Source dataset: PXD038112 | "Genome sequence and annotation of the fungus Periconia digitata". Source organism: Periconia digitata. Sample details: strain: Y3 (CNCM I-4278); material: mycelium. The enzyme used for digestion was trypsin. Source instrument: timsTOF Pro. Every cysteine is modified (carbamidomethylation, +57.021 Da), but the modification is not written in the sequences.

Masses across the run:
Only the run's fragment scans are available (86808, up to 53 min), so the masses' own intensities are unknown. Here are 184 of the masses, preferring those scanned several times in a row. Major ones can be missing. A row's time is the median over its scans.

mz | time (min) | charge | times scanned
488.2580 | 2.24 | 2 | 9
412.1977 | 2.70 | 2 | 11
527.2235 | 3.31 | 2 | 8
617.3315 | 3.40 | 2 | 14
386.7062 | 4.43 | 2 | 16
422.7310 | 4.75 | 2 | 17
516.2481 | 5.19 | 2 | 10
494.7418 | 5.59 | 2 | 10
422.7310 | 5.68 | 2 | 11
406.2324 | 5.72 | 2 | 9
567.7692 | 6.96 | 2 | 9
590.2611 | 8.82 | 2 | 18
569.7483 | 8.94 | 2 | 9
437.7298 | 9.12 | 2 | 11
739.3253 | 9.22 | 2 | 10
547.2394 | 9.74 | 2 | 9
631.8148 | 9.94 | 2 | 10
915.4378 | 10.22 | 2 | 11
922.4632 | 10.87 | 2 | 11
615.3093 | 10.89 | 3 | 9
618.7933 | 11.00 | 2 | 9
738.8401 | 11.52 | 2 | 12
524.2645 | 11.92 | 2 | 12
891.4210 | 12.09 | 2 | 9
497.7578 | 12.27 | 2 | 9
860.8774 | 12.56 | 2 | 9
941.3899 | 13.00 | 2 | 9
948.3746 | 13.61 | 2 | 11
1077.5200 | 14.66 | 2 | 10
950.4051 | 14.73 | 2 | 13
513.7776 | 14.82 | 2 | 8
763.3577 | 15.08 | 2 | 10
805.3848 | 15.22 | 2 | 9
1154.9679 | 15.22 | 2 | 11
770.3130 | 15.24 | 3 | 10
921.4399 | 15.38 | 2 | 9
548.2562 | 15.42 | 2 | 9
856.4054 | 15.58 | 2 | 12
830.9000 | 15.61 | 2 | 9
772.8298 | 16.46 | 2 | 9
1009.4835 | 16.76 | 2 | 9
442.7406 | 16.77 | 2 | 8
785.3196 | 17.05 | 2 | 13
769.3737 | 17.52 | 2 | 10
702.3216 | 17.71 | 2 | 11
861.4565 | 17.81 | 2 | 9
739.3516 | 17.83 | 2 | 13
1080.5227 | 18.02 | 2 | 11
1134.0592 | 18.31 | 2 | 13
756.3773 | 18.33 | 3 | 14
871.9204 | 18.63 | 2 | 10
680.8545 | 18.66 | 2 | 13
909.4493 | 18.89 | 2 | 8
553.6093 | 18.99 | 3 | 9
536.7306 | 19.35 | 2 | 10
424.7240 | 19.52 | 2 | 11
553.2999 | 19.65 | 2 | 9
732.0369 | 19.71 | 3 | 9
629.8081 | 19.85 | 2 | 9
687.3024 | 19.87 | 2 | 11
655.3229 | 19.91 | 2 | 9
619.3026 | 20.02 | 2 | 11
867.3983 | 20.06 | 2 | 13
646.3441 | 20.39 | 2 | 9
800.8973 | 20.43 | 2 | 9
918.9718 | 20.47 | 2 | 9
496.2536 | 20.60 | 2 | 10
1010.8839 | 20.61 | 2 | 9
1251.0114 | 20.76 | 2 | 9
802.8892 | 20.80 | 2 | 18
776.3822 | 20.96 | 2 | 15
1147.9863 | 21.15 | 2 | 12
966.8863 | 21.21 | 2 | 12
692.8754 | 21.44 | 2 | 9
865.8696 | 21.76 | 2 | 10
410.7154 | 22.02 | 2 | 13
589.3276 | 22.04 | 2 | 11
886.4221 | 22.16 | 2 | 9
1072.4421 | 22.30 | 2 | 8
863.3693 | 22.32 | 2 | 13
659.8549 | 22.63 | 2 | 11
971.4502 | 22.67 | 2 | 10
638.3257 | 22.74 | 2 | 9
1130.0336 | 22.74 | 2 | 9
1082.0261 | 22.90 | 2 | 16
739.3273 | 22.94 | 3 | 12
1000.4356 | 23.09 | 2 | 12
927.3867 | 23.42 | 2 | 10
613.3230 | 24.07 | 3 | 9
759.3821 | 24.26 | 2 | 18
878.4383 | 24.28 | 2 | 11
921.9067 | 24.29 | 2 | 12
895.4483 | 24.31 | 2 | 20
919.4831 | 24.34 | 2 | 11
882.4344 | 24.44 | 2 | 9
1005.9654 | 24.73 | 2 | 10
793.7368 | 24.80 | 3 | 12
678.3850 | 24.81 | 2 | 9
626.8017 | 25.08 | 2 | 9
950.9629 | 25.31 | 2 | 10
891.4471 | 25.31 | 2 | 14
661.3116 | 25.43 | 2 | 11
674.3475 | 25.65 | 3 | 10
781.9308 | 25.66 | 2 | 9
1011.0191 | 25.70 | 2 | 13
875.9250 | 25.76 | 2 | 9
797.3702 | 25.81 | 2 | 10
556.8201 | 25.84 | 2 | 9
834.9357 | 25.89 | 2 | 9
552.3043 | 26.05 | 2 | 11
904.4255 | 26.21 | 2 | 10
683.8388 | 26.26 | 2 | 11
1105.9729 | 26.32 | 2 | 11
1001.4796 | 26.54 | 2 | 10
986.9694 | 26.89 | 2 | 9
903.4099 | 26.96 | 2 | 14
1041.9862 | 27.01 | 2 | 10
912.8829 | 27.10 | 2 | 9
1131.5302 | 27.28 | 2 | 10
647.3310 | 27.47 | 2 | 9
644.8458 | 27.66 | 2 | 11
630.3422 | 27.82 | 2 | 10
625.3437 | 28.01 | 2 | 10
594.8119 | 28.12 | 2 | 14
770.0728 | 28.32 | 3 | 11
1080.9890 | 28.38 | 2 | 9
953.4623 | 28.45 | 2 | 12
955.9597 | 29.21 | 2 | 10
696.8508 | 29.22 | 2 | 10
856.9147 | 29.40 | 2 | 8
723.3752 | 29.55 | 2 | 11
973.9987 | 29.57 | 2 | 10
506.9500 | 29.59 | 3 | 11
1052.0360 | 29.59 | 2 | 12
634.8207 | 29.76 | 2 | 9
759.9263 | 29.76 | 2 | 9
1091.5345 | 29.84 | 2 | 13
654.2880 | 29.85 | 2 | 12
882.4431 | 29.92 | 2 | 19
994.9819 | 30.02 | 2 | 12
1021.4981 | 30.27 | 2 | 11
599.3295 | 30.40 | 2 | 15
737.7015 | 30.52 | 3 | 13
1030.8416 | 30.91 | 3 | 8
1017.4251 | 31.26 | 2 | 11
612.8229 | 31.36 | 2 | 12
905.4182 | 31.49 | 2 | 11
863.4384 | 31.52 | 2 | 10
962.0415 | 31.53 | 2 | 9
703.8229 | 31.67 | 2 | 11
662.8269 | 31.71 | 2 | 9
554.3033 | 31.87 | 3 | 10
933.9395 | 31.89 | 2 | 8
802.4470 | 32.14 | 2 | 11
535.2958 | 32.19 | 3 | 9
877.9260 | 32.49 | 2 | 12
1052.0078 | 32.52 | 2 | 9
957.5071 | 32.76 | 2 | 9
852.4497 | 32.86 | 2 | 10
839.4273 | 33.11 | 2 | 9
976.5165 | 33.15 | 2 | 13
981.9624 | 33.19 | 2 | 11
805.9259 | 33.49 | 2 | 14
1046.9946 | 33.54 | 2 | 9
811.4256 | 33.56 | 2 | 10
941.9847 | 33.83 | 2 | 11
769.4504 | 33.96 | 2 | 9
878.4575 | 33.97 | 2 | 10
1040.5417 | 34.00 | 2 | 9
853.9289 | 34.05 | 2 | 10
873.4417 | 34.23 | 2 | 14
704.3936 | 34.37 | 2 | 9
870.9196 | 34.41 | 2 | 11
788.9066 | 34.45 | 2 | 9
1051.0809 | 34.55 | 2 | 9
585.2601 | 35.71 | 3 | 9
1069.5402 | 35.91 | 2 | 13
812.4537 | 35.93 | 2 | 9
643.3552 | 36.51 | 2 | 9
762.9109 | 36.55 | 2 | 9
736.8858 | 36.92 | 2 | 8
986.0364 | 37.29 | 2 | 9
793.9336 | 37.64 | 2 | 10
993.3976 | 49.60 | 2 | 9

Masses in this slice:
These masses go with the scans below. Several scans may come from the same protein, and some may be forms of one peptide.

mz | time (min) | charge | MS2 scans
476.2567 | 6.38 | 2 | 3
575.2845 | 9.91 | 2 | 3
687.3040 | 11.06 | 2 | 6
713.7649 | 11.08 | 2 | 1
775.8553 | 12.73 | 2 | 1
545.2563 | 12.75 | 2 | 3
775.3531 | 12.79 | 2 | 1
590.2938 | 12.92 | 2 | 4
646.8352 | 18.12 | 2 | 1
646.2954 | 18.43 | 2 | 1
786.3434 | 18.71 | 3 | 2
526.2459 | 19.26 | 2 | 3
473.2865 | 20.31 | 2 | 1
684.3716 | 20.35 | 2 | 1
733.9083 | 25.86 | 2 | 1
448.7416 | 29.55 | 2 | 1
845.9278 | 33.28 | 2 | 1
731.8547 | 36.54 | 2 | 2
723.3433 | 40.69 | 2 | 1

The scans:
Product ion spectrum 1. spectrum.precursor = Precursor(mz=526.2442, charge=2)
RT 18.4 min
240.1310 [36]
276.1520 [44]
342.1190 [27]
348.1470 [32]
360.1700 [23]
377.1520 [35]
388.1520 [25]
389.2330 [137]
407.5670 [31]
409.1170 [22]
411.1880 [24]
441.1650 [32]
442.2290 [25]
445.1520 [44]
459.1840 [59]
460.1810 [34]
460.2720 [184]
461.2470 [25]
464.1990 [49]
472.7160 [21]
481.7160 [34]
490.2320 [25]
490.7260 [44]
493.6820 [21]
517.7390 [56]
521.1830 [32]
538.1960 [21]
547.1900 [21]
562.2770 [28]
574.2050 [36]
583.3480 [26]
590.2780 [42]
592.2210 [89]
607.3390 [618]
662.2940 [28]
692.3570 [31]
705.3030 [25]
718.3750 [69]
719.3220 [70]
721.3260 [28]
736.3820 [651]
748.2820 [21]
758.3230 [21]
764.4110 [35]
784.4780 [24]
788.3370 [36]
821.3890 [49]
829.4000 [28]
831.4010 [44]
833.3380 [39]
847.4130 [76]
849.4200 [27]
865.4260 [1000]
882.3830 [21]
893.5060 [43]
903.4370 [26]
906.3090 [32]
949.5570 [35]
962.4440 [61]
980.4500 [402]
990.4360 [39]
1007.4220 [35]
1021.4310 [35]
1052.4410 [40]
Putative peptide: ADEEFAIEK
ID confidence: 99%
Annotated peaks: 276.15 y2, 389.23 y3, 445.15 b4, 460.27 y4, 481.72 y8-H2O++, 490.73 y8++, 517.74 precursor-NH3++, 521.18 DEEF internal, 574.21 b5-H2O, 592.22 b5, 607.34 y5, 718.38 y6-H2O, 736.38 y6, 758.32 b7-H2O, 847.41 y7-H2O, 865.43 y7, 962.44 y8-H2O, 980.45 y8

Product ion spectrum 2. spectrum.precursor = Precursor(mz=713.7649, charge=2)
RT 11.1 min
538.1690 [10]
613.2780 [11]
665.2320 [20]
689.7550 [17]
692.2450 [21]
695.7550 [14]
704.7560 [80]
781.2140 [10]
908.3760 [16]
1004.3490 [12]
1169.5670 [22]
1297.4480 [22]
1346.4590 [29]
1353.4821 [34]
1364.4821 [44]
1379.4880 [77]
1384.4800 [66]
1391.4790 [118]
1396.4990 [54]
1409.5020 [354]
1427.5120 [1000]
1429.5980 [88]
Putative peptide: QETSSIDSSYEK + an iron(III) ion in place of three protons (+52.911 Da) (site open)
ID confidence: 40%
Runners-up: anything else (confidence 60%)
Annotated peaks: 613.28 y5, 704.76 precursor-H2O++, 781.21 y6

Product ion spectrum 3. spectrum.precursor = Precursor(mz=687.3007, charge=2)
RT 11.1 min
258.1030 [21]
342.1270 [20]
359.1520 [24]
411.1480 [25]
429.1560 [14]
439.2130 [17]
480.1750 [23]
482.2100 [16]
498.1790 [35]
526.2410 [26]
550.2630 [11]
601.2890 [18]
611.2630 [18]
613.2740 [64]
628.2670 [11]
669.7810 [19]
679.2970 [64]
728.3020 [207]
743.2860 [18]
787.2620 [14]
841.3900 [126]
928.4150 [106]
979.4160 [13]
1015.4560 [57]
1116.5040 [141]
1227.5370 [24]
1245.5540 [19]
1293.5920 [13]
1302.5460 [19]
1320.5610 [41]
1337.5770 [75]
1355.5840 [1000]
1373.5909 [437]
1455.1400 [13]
Putative peptide: QETSSIDSSYEK
ID confidence: 99%
Annotated peaks: 258.10 b2, 342.13 b3-NH3, 359.15 b3, 429.16 b4-NH3, 439.21 y3, 526.24 y4, 613.27 y5, 728.30 y6, 841.39 y7, 928.42 y8, 1015.46 y9, 1116.50 y10, 1227.54 y11-H2O, 1245.55 y11, 1373.59 precursor

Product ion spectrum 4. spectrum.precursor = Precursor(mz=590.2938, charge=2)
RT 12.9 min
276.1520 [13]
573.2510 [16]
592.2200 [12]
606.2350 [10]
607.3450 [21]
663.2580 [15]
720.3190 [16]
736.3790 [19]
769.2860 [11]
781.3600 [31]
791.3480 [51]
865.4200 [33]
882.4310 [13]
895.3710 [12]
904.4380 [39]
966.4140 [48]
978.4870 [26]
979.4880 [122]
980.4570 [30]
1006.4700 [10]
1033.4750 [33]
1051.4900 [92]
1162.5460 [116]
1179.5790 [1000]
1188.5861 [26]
Relative to scan 1, this peptide measures about 128.10 Da heavier. Shared peaks include scan 1's y2, y5, y6, y7 and y8. Shifted by that mass: scan 1's b4 to 573.25 (b5 here), b5 to 720.32 (b6 here).
Putative peptide: KADEEFAIEK
ID confidence: 99%
Annotated peaks: 276.15 y2, 573.25 b5, 607.35 y5, 720.32 b6, 736.38 y6, 791.35 b7, 865.42 y7, 904.44 b8, 980.46 y8, 1033.48 b9, 1051.49 y9, 1179.58 precursor

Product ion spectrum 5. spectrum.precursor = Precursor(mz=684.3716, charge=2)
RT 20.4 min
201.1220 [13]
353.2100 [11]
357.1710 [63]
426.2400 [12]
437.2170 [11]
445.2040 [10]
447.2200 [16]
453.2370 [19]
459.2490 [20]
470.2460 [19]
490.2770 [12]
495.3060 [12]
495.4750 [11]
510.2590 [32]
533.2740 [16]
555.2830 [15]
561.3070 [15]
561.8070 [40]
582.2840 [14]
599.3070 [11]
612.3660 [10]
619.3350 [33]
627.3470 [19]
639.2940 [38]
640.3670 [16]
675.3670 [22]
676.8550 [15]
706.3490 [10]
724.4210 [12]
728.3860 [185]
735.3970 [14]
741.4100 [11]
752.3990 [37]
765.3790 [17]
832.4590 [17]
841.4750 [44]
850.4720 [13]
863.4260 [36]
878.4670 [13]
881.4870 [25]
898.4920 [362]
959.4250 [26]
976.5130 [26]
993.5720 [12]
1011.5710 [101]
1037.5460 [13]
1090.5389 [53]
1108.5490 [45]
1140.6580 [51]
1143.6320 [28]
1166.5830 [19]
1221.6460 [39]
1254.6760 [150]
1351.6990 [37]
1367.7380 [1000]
Putative peptide: LDQLGITHTEIK
ID confidence: 99%
Annotated peaks: 201.12 a2, 357.17 b3, 453.24 b4-NH3, 490.28 y4, 510.26 b5-NH3, 561.31 y10-H2O++, 561.81 y10-NH3++, 612.37 a6, 619.34 y11-NH3++, 627.35 y5, 640.37 b6, 675.37 precursor-H2O++, 728.39 y6, 741.41 b7, 841.48 y7, 850.47 a8, 878.47 b8, 881.49 y8-NH3, 898.49 y8, 993.57 y9-H2O, 1011.57 y9, 1090.54 b10-H2O, 1108.55 b10, 1221.65 b11, 1254.68 y11, 1367.74 precursor

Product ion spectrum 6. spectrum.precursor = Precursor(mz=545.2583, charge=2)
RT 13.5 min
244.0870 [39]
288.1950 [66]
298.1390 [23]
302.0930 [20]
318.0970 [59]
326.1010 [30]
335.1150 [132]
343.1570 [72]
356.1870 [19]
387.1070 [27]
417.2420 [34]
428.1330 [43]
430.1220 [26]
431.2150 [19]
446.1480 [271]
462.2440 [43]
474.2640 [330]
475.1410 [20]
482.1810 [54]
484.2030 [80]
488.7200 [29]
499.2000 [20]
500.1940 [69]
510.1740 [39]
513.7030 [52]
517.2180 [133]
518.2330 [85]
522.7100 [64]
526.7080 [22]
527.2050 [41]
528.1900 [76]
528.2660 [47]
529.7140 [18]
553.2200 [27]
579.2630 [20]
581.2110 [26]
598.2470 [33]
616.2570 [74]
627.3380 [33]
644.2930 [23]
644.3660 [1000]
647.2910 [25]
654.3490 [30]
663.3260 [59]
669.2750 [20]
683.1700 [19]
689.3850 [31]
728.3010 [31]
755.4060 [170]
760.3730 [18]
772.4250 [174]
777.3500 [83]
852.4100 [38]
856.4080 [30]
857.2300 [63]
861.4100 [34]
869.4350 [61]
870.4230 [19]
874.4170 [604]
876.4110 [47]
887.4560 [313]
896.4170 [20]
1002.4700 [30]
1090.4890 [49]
Putative peptide: SDDQVAGELR
ID confidence: 99%
Annotated peaks: 343.16 DQV internal, 356.19 QVAG internal, 417.24 y3, 428.13 b4-H2O, 446.15 b4, 474.26 y4, 527.21 b5-H2O, 528.19 b5-NH3, 528.27 y5-NH3, 598.25 b6-H2O, 616.26 b6, 627.34 y6-NH3, 644.37 y6, 755.41 y7-NH3, 772.43 y7, 869.44 y8-H2O, 870.42 y8-NH3, 887.46 y8, 1002.47 y9

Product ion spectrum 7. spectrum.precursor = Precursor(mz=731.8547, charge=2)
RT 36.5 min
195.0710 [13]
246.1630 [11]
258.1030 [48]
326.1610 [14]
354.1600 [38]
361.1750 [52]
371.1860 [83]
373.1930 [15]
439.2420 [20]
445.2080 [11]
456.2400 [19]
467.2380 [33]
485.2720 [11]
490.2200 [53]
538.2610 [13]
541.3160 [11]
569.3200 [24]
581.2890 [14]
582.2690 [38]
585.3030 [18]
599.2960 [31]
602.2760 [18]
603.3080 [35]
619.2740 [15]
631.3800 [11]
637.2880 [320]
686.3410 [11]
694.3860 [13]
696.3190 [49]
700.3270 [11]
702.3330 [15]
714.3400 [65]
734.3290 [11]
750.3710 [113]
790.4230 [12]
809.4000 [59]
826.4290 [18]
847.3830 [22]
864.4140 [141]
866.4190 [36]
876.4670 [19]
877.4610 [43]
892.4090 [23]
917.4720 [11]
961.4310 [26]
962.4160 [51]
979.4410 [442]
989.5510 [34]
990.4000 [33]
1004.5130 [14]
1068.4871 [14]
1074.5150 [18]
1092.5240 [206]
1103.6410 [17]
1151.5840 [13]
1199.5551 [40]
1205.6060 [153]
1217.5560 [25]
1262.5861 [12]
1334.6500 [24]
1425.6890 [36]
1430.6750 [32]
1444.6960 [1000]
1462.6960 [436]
Putative peptide: QELLDNLFEDAR
ID confidence: 99%
Annotated peaks: 258.10 b2, 354.16 b3-NH3, 361.18 y3, 371.19 b3, 456.24 LLDN internal, 490.22 y4, 581.29 b5-H2O, 582.27 b5-NH3, 599.30 b5, 603.31 y10++, 619.27 y5-H2O, 637.29 y5, 696.32 b6-NH3, 750.37 y6, 809.40 b7-NH3, 826.43 b7, 847.38 y7-NH3, 864.41 y7, 961.43 y8-H2O, 962.42 y8-NH3, 979.44 y8, 1074.52 y9-H2O, 1092.52 y9, 1199.56 b10-H2O, 1205.61 y10, 1217.56 b10, 1334.65 y11, 1462.70 precursor

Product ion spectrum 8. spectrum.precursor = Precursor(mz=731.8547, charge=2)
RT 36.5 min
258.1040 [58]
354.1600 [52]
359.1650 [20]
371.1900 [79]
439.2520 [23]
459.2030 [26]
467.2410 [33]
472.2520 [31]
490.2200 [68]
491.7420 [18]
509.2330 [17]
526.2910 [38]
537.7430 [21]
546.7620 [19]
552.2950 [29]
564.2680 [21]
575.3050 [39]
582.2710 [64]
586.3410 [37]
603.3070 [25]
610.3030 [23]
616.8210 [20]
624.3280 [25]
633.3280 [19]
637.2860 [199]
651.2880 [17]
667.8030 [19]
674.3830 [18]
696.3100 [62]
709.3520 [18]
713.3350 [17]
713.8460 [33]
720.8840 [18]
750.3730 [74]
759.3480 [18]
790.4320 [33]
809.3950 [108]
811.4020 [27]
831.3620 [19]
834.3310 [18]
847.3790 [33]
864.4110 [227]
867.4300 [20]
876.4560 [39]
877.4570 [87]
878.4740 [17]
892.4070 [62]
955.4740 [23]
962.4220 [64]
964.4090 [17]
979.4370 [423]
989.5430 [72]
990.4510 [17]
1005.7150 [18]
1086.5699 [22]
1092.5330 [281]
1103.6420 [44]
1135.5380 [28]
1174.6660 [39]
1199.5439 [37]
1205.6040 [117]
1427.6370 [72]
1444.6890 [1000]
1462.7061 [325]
Same precursor as scan 7 and at about the same time. Shared peaks include that scan's y4, y5, y6, y7, y8, y9, y10 and y10++.
Putative peptide: QELLDNLFEDAR
ID confidence: 99%
Annotated peaks: 258.10 b2, 354.16 b3-NH3, 371.19 b3, 467.24 b4-NH3, 490.22 y4, 546.76 y9++, 582.27 b5-NH3, 603.31 y10++, 637.29 y5, 696.31 b6-NH3, 713.34 b6, 750.37 y6, 809.40 b7-NH3, 847.38 y7-NH3, 864.41 y7, 955.47 b8-H2O, 962.42 y8-NH3, 979.44 y8, 1092.53 y9, 1199.54 b10-H2O, 1205.60 y10, 1462.71 precursor

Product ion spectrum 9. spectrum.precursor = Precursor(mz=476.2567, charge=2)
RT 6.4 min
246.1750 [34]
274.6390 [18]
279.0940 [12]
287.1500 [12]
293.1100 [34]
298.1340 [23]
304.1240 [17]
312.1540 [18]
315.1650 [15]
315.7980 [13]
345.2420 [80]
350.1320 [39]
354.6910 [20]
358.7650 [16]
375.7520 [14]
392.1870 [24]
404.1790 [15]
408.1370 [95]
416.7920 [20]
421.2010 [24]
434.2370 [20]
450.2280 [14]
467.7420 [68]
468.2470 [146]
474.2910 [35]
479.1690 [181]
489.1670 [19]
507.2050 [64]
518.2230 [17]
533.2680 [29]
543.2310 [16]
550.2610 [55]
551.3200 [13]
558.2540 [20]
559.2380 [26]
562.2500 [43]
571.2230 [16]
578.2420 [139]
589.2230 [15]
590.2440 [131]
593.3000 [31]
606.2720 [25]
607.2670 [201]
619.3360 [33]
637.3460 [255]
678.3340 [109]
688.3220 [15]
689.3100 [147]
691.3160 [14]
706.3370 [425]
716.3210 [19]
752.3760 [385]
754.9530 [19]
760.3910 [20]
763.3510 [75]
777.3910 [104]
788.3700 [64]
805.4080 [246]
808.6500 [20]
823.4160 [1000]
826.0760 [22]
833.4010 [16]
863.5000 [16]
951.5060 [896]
Putative peptide: KADYEVVK
ID confidence: 99%
Annotated peaks: 279.09 DY internal, 293.11 YE internal, 298.13 b3-NH3, 315.17 b3, 350.13 ADY internal, 408.14 DYE internal, 467.74 precursor-NH3++, 474.29 y4, 507.21 DYEV internal, 590.24 b5-NH3, 607.27 b5, 619.34 y5-H2O, 637.35 y5, 688.32 b6-H2O, 689.31 b6-NH3, 706.34 b6, 752.38 y6, 788.37 b7-NH3, 805.41 b7, 823.42 y7, 951.51 precursor

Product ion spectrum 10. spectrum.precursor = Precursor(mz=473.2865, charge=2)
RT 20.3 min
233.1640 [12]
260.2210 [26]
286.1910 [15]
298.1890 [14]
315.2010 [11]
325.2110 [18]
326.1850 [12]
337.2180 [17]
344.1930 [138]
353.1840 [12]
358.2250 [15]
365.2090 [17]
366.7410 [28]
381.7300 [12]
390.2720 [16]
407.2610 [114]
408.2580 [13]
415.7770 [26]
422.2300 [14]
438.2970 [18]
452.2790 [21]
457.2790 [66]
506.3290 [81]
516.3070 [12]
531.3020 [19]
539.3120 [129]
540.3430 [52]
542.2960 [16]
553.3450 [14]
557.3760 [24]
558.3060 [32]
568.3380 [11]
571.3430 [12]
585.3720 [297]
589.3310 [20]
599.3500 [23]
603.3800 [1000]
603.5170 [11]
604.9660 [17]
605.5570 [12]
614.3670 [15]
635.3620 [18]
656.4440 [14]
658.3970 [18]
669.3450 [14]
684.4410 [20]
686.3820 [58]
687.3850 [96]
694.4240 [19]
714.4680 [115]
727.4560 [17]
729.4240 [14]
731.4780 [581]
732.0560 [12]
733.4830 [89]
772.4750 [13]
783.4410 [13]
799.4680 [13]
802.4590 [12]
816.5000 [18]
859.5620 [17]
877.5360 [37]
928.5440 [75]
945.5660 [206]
Putative peptide: DVKPVFLK
ID confidence: 99%
Annotated peaks: 315.20 a3, 344.19 PVF internal, 407.26 y3, 415.78 y7++, 422.23 b4-H2O, 457.28 PVFL internal, 506.33 y4, 539.31 b5, 603.38 y5, 669.35 b6-NH3, 686.38 b6, 731.48 y6, 799.47 b7, 945.57 precursor

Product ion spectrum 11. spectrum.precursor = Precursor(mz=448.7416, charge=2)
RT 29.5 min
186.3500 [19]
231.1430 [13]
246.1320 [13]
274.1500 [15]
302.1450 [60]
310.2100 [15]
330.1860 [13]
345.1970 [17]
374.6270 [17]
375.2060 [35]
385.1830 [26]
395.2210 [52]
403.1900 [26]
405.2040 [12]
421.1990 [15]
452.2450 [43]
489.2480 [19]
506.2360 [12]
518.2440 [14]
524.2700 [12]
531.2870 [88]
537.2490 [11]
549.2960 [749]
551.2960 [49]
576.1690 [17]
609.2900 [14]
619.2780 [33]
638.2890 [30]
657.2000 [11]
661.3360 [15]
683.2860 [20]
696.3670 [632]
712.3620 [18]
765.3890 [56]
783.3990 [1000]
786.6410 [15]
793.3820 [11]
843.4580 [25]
Putative peptide: ISFPGFTK
ID confidence: 99%
Annotated peaks: 302.15 FPG internal, 330.19 b3-H2O, 395.22 y3, 403.19 PGFT internal, 452.25 y4, 531.29 y5-H2O, 549.30 y5, 696.37 y6, 765.39 y7-H2O, 783.40 y7

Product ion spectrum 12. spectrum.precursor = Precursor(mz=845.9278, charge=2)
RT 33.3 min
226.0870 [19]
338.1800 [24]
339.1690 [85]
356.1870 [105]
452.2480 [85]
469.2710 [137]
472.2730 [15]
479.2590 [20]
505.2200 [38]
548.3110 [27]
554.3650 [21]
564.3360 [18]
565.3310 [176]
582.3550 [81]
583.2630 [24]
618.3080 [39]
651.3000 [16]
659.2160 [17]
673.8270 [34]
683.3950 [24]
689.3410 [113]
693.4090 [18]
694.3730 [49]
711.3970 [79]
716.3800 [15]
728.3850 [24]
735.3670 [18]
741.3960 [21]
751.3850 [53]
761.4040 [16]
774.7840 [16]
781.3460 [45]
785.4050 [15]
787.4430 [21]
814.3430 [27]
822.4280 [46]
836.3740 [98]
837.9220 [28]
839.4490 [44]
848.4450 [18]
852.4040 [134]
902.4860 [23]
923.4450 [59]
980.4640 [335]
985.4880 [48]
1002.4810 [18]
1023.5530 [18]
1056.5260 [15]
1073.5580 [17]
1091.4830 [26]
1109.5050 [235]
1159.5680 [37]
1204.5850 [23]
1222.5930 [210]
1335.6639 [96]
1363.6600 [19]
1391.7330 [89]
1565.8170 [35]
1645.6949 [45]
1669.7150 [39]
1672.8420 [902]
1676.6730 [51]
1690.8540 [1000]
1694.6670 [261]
Putative peptide: QNLILEGAYALNEDK
ID confidence: 99%
Annotated peaks: 338.18 b3-H2O, 339.17 b3-NH3, 356.19 b3, 452.25 b4-NH3, 469.27 b4, 505.22 y4, 554.37 a5, 564.34 b5-H2O, 565.33 b5-NH3, 582.36 b5, 618.31 y5, 689.34 y6, 694.37 b6-NH3, 711.40 b6, 716.38 y13-NH3++, 751.39 b7-NH3, 822.43 b8-NH3, 839.45 b8, 852.40 y7, 923.45 y8, 980.46 y9, 985.49 b9-NH3, 1056.53 b10-NH3, 1073.56 b10, 1091.48 y10-H2O, 1109.51 y10, 1204.59 y11-H2O, 1222.59 y11, 1335.66 y12, 1690.85 precursor

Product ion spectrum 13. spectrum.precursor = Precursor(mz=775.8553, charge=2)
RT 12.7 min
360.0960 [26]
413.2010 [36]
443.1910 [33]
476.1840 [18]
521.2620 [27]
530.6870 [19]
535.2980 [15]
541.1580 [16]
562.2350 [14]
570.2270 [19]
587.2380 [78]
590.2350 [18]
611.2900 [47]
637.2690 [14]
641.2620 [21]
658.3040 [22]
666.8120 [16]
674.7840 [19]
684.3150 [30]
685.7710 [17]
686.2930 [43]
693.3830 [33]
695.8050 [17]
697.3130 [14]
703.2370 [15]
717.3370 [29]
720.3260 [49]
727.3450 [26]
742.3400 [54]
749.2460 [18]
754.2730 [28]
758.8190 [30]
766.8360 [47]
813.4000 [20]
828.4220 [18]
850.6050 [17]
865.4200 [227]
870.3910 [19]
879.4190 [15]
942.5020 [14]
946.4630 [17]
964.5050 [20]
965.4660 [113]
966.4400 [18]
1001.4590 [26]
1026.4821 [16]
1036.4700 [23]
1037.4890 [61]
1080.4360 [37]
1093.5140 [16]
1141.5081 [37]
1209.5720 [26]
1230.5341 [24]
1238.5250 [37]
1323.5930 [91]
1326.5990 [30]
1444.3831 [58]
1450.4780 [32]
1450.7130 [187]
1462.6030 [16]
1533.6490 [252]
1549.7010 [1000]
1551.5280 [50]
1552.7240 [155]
Putative peptide: VNNDAASEDLSASTR at M+1
ID confidence: 55%
Runners-up: anything else (confidence 45%)
Annotated peaks: 443.19 b4, 521.26 y5, 766.84 precursor-NH3++, 965.47 y9, 1036.47 y10, 1549.70 precursor

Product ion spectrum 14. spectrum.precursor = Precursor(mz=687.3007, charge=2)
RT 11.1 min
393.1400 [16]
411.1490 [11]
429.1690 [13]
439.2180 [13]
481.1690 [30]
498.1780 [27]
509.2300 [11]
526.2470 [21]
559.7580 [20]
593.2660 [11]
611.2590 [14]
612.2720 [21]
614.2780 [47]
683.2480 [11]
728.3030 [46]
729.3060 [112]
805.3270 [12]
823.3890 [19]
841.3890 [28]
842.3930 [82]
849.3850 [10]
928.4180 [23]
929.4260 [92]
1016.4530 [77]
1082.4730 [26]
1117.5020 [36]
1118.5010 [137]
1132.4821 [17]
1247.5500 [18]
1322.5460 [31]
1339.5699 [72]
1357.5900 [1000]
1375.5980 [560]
The same precursor as scan 3 and at about the same time. Shared peaks include that scan's y3, y4, y6, y7 and y8.
Putative peptide: QETSSIDSSYEK
ID confidence: 90%
Annotated peaks: 439.22 y3, 526.25 y4, 728.30 y6, 841.39 y7, 928.42 y8

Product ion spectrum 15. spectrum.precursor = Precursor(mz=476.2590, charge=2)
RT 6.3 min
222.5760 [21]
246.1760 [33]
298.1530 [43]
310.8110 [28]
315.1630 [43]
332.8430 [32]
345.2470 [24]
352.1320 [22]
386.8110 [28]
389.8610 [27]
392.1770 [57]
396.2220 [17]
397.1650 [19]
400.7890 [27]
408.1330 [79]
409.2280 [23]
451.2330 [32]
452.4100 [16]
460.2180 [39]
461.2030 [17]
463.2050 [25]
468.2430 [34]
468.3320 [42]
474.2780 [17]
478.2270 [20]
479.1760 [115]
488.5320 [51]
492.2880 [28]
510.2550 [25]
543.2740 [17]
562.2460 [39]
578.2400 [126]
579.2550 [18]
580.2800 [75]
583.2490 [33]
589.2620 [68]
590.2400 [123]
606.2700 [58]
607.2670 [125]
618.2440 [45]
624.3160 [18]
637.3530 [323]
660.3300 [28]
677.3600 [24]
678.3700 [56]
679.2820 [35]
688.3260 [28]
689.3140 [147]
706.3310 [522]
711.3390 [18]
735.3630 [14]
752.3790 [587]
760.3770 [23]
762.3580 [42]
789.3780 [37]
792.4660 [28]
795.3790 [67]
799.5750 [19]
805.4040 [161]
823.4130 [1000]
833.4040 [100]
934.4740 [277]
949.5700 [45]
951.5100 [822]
Same precursor as scan 9 and at about the same time. The peaks in common include scan 9's b3, b5, b6, b7, y5, y6 and y7.
Putative peptide: KADYEVVK
ID confidence: 99%
Annotated peaks: 246.18 y2, 315.16 b3, 345.25 y3, 392.18 YEV internal, 460.22 b4-H2O, 461.20 b4-NH3, 478.23 b4, 479.18 ADYE internal, 589.26 b5-H2O, 590.24 b5-NH3, 607.27 b5, 637.35 y5, 688.33 b6-H2O, 689.31 b6-NH3, 706.33 b6, 752.38 y6, 805.40 b7, 823.41 y7, 951.51 precursor

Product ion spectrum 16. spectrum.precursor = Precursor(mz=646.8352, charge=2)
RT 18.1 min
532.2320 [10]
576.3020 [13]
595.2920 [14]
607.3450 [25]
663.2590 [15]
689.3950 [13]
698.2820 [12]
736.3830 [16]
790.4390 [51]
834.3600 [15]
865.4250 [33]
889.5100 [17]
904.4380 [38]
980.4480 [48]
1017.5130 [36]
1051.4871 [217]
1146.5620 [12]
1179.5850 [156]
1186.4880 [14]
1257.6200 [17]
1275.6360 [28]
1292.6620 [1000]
Relative to scan 4, this peptide measures about 113.08 Da heavier. Recurring here: scan 4's y5, y6, y7, y8 and y9. Shifted by that mass: scan 4's b7 to 904.44 (b8 here), b8 to 1017.51 (b9 here), b9 to 1146.56 (b10 here).
Putative peptide: LKADEEFAIEK
ID confidence: 99%
Annotated peaks: 607.35 y5, 736.38 y6, 865.43 y7, 904.44 b8, 980.45 y8, 1017.51 b9, 1051.49 y9, 1146.56 b10, 1179.59 y10, 1292.66 precursor

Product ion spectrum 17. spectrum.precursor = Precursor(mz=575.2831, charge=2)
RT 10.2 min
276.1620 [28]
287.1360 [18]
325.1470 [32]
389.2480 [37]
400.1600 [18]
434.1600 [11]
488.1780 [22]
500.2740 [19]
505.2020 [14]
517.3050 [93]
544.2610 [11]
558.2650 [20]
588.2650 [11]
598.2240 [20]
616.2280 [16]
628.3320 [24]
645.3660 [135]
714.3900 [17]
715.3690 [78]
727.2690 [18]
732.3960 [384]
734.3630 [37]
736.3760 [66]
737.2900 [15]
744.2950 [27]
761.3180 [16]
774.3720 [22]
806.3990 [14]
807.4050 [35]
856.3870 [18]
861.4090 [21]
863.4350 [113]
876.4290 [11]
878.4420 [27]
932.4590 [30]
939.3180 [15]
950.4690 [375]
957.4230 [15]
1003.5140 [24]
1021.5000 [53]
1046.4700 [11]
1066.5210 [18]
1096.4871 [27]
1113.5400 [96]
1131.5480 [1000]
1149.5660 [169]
Putative peptide: QASMSQQITR
ID confidence: 99%
Annotated peaks: 276.16 y2, 287.14 b3, 389.25 y3, 400.16 b4-H2O, 488.18 b5-NH3, 500.27 y4-NH3, 505.20 b5, 517.31 y4, 616.23 b6-NH3, 628.33 y5-NH3, 645.37 y5, 714.39 y6-H2O, 715.37 y6-NH3, 732.40 y6, 744.30 b7-NH3, 761.32 b7, 856.39 b8-H2O, 863.44 y7, 932.46 y8-H2O, 950.47 y8, 1021.50 y9, 1149.57 precursor

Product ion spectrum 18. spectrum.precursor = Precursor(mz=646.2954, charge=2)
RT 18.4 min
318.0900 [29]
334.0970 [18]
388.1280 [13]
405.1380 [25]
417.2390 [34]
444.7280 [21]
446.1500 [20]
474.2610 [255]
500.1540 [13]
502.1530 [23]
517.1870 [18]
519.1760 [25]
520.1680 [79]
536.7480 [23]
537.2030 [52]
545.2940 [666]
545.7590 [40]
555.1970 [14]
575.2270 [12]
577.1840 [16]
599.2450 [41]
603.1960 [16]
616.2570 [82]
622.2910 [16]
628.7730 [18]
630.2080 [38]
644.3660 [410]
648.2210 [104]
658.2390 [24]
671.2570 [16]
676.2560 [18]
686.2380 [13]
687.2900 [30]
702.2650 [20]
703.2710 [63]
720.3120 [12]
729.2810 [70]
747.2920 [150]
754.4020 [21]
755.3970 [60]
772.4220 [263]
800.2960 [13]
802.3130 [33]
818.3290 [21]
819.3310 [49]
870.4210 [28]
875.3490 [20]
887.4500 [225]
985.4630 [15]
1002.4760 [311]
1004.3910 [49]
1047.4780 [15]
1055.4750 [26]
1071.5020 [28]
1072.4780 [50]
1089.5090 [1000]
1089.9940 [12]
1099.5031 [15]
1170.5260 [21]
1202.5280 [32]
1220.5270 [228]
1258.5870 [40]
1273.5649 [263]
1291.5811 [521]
Compared with scan 6, this peptide measures about 202.07 Da heavier. The peaks in common include scan 6's y3, y4, y6, y7, y8 and y9. Moved by the same mass: that scan's b4 to 648.22 (b6 here), b6 to 818.33 (b8 here).
Putative peptide: AMSDDQVAGELR
ID confidence: 99%
Annotated peaks: 318.09 SDD internal, 405.14 b4, 417.24 y3, 446.15 SDDQ internal, 474.26 y4, 502.15 b5-H2O, 520.17 b5, 536.75 y10-NH3++, 545.29 y5, 630.21 b6-H2O, 644.37 y6, 648.22 b6, 729.28 b7-H2O, 747.29 b7, 755.40 y7-NH3, 772.42 y7, 818.33 b8, 870.42 y8-NH3, 875.35 b9, 887.45 y8, 1002.48 y9, 1004.39 b10, 1071.50 y10-H2O, 1072.48 y10-NH3, 1089.51 y10, 1202.53 y11-H2O, 1291.58 precursor

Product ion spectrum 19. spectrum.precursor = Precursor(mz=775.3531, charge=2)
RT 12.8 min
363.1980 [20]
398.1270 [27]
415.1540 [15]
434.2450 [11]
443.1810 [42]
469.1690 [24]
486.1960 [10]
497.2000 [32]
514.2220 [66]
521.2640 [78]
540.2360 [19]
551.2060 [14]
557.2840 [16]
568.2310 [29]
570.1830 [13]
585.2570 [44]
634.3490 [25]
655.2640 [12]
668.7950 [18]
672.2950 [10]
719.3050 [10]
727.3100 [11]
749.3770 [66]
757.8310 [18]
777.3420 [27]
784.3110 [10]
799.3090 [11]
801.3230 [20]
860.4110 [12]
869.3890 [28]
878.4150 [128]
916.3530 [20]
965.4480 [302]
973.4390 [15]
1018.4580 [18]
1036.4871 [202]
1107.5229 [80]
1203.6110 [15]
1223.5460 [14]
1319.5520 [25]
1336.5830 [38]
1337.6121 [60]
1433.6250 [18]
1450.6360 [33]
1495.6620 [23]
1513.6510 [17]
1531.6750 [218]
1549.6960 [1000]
Putative peptide: VNNDAASEDLSASTR
ID confidence: 99%
Annotated peaks: 363.20 y3, 415.15 NNDA internal, 443.18 b4, 497.20 b5-NH3, 514.22 b5, 521.26 y5, 568.23 b6-NH3, 585.26 b6, 634.35 y6, 655.26 b7-NH3, 668.80 y13++, 672.30 b7, 749.38 y7, 784.31 b8-NH3, 801.32 b8, 860.41 y8-H2O, 878.42 y8, 916.35 b9, 965.45 y9, 1018.46 y10-H2O, 1036.49 y10, 1107.52 y11, 1319.55 y13-NH3, 1336.58 y13, 1433.63 y14-NH3, 1450.64 y14, 1549.70 precursor

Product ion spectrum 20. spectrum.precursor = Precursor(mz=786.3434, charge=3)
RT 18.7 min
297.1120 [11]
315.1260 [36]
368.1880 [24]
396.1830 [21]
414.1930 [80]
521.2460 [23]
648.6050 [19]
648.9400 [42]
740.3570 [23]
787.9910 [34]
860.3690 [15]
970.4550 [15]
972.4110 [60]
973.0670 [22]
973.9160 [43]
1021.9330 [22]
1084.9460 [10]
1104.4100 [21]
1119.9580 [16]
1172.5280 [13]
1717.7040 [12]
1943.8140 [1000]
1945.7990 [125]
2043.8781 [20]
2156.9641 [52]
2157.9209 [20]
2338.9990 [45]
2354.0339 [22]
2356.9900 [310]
Putative peptide: EANVPEETDAEMAETPTETHR
ID confidence: 90%
Annotated peaks: 297.11 b3-H2O, 315.13 b3, 396.18 b4-H2O, 414.19 b4, 521.25 y9++, 740.36 y6, 970.46 y8, 972.41 y17++, 1021.93 y18++, 1172.53 y10, 1717.70 y15, 1943.81 y17, 2156.96 y19, 2356.99 precursor

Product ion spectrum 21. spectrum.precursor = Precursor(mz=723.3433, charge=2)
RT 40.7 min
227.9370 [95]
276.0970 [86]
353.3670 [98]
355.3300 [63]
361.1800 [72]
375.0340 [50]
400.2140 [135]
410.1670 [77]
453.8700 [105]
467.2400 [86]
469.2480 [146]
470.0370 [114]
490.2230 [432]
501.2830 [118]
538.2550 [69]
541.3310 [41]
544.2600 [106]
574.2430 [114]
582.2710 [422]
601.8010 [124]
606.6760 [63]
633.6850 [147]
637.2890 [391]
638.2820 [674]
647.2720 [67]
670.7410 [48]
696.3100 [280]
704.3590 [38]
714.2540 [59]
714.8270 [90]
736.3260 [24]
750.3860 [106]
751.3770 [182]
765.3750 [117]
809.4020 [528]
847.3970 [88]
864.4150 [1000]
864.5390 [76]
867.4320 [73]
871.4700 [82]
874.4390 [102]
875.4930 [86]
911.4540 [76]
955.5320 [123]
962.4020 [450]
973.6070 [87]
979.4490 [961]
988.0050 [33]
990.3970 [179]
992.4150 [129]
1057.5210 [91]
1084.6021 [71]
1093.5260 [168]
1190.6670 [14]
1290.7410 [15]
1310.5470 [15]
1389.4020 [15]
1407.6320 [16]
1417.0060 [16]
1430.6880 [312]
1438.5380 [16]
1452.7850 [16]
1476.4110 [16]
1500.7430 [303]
Relative to scan 7, the neutral mass is about 17.02 Da lighter. The peaks in common include scan 7's y3, y4, y5, y6, y7 and y8. Shifted by that mass: that scan's b5 to 582.27, b7 to 809.40.
Putative peptide: [Gln->pyro-Glu]-QELLDNLFEDAR
ID confidence: 99%
Annotated peaks: 361.18 y3, 467.24 b4, 490.22 y4, 538.26 y9-NH3++, 582.27 b5, 637.29 y5, 696.31 b6, 714.83 precursor-NH3++, 750.39 y6, 809.40 b7, 847.40 y7-NH3, 864.42 y7, 962.40 y8-NH3, 979.45 y8

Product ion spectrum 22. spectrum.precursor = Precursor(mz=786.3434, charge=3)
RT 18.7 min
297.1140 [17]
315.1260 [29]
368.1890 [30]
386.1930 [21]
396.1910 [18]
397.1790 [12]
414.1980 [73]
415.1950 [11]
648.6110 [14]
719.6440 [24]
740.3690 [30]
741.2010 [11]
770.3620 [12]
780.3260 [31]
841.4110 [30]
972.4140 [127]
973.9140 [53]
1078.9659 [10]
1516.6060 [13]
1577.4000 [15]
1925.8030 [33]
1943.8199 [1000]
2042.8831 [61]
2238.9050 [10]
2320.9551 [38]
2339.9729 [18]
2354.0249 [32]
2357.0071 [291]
Same precursor as scan 20 and at about the same time. Recurring here: that scan's b3, b4, y6, y17 and y17++.
Putative peptide: EANVPEETDAEMAETPTETHR
ID confidence: 90%
Annotated peaks: 297.11 b3-H2O, 315.13 b3, 396.19 b4-H2O, 414.20 b4, 719.64 y19+++, 740.37 y6, 780.33 precursor-H2O+++, 841.41 y7, 972.41 y17++, 1078.97 y19++, 1516.61 b14, 1925.80 y17-H2O, 1943.82 y17, 2042.88 y18, 2357.01 precursor

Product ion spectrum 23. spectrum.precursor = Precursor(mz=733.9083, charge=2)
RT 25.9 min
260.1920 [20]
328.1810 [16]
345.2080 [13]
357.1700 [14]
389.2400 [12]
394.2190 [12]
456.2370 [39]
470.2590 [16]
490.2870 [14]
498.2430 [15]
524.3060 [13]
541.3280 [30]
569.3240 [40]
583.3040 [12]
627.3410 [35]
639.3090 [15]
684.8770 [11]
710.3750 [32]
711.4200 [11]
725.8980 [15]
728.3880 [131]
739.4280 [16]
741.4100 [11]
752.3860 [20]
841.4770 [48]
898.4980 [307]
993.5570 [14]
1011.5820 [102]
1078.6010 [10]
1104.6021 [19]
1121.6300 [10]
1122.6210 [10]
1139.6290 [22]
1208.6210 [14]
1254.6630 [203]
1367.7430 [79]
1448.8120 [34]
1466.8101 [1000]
Against scan 5, the neutral mass is about 99.07 Da heavier. The peaks in common include scan 5's y4, y5, y6, y7, y8, y9 and y11. Shifted by that mass: that scan's b3 to 456.24 (b4 here), b6 to 739.43 (b7 here).
Putative peptide: VLDQLGITHTEIK
ID confidence: 99%
Annotated peaks: 260.19 y2, 328.18 b3, 389.24 y3, 456.24 b4, 470.26 LDQL internal, 490.29 y4, 541.33 a5, 569.32 b5, 627.34 y5, 710.38 y6-H2O, 728.39 y6, 739.43 b7, 841.48 y7, 898.50 y8, 993.56 y9-H2O, 1011.58 y9, 1078.60 b10, 1121.63 y10-H2O, 1122.62 y10-NH3, 1139.63 y10, 1254.66 y11, 1367.74 y12, 1466.81 precursor

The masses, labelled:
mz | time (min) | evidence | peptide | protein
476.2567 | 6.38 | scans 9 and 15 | KADYEVVK | Vacuolar ATP synthase subunit E (A0A9W4XH92)
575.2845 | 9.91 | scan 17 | QASMSQQITR | Vacuolar ATP synthase subunit E (A0A9W4XH92)
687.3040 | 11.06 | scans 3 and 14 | QETSSIDSSYEK | Vacuolar ATP synthase subunit E (A0A9W4XH92)
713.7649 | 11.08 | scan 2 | QETSSIDSSYEK plus an iron(III) ion in place of three protons (+52.911 Da), site not determined (only a guess) | Vacuolar ATP synthase subunit E (A0A9W4XH92), if the peptide is right
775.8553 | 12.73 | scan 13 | VNNDAASEDLSASTR at M+1 (uncertain) | non-specific serine/threonine protein kinase (A0A9W4U5P3), if the peptide is right
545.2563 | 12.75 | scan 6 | SDDQVAGELR | Vacuolar ATP synthase subunit E (A0A9W4XH92)
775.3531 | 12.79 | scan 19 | VNNDAASEDLSASTR | non-specific serine/threonine protein kinase (A0A9W4U5P3)
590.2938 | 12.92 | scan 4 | KADEEFAIEK | Vacuolar ATP synthase subunit E (A0A9W4XH92)
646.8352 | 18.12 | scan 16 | LKADEEFAIEK | Vacuolar ATP synthase subunit E (A0A9W4XH92)
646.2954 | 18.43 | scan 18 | AMSDDQVAGELR | Vacuolar ATP synthase subunit E (A0A9W4XH92)
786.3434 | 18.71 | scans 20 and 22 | EANVPEETDAEMAETPTETHR | non-specific serine/threonine protein kinase (A0A9W4U5P3)
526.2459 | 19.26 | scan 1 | ADEEFAIEK | Vacuolar ATP synthase subunit E (A0A9W4XH92)
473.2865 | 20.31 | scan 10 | DVKPVFLK | non-specific serine/threonine protein kinase (A0A9W4U5P3)
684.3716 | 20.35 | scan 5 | LDQLGITHTEIK | non-specific serine/threonine protein kinase (A0A9W4U5P3)
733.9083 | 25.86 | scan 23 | VLDQLGITHTEIK | non-specific serine/threonine protein kinase (A0A9W4U5P3)
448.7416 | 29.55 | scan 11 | ISFPGFTK | non-specific serine/threonine protein kinase (A0A9W4U5P3)
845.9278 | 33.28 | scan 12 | QNLILEGAYALNEDK | Vacuolar ATP synthase subunit E (A0A9W4XH92)
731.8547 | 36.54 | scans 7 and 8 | QELLDNLFEDAR | Vacuolar ATP synthase subunit E (A0A9W4XH92)
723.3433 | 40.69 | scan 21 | [Gln->pyro-Glu]-QELLDNLFEDAR | Vacuolar ATP synthase subunit E (A0A9W4XH92)

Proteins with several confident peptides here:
- Scans 1, 3, 4, 6, 7, 8, 9, 12, 14, 15, 16, 17, 18 and 21: 10 peptides of Vacuolar ATP synthase subunit E (PDIGIT_LOCUS1509, A0A9W4XH92). These scans cover residues 6-17, 36-46, 52-63, 67-76, 92-103, 121-135 and 142-149 of its 230 residues. Scan 2 may belong here too.
- Scans 5, 10, 11, 19, 20, 22 and 23: 6 peptides of non-specific serine/threonine protein kinase (PDIGIT_LOCUS1161, A0A9W4U5P3). These scans cover residues 769-783, 813-833, 836-843, 866-878 and 916-923 of its 1039 residues. Scan 13 may belong here too.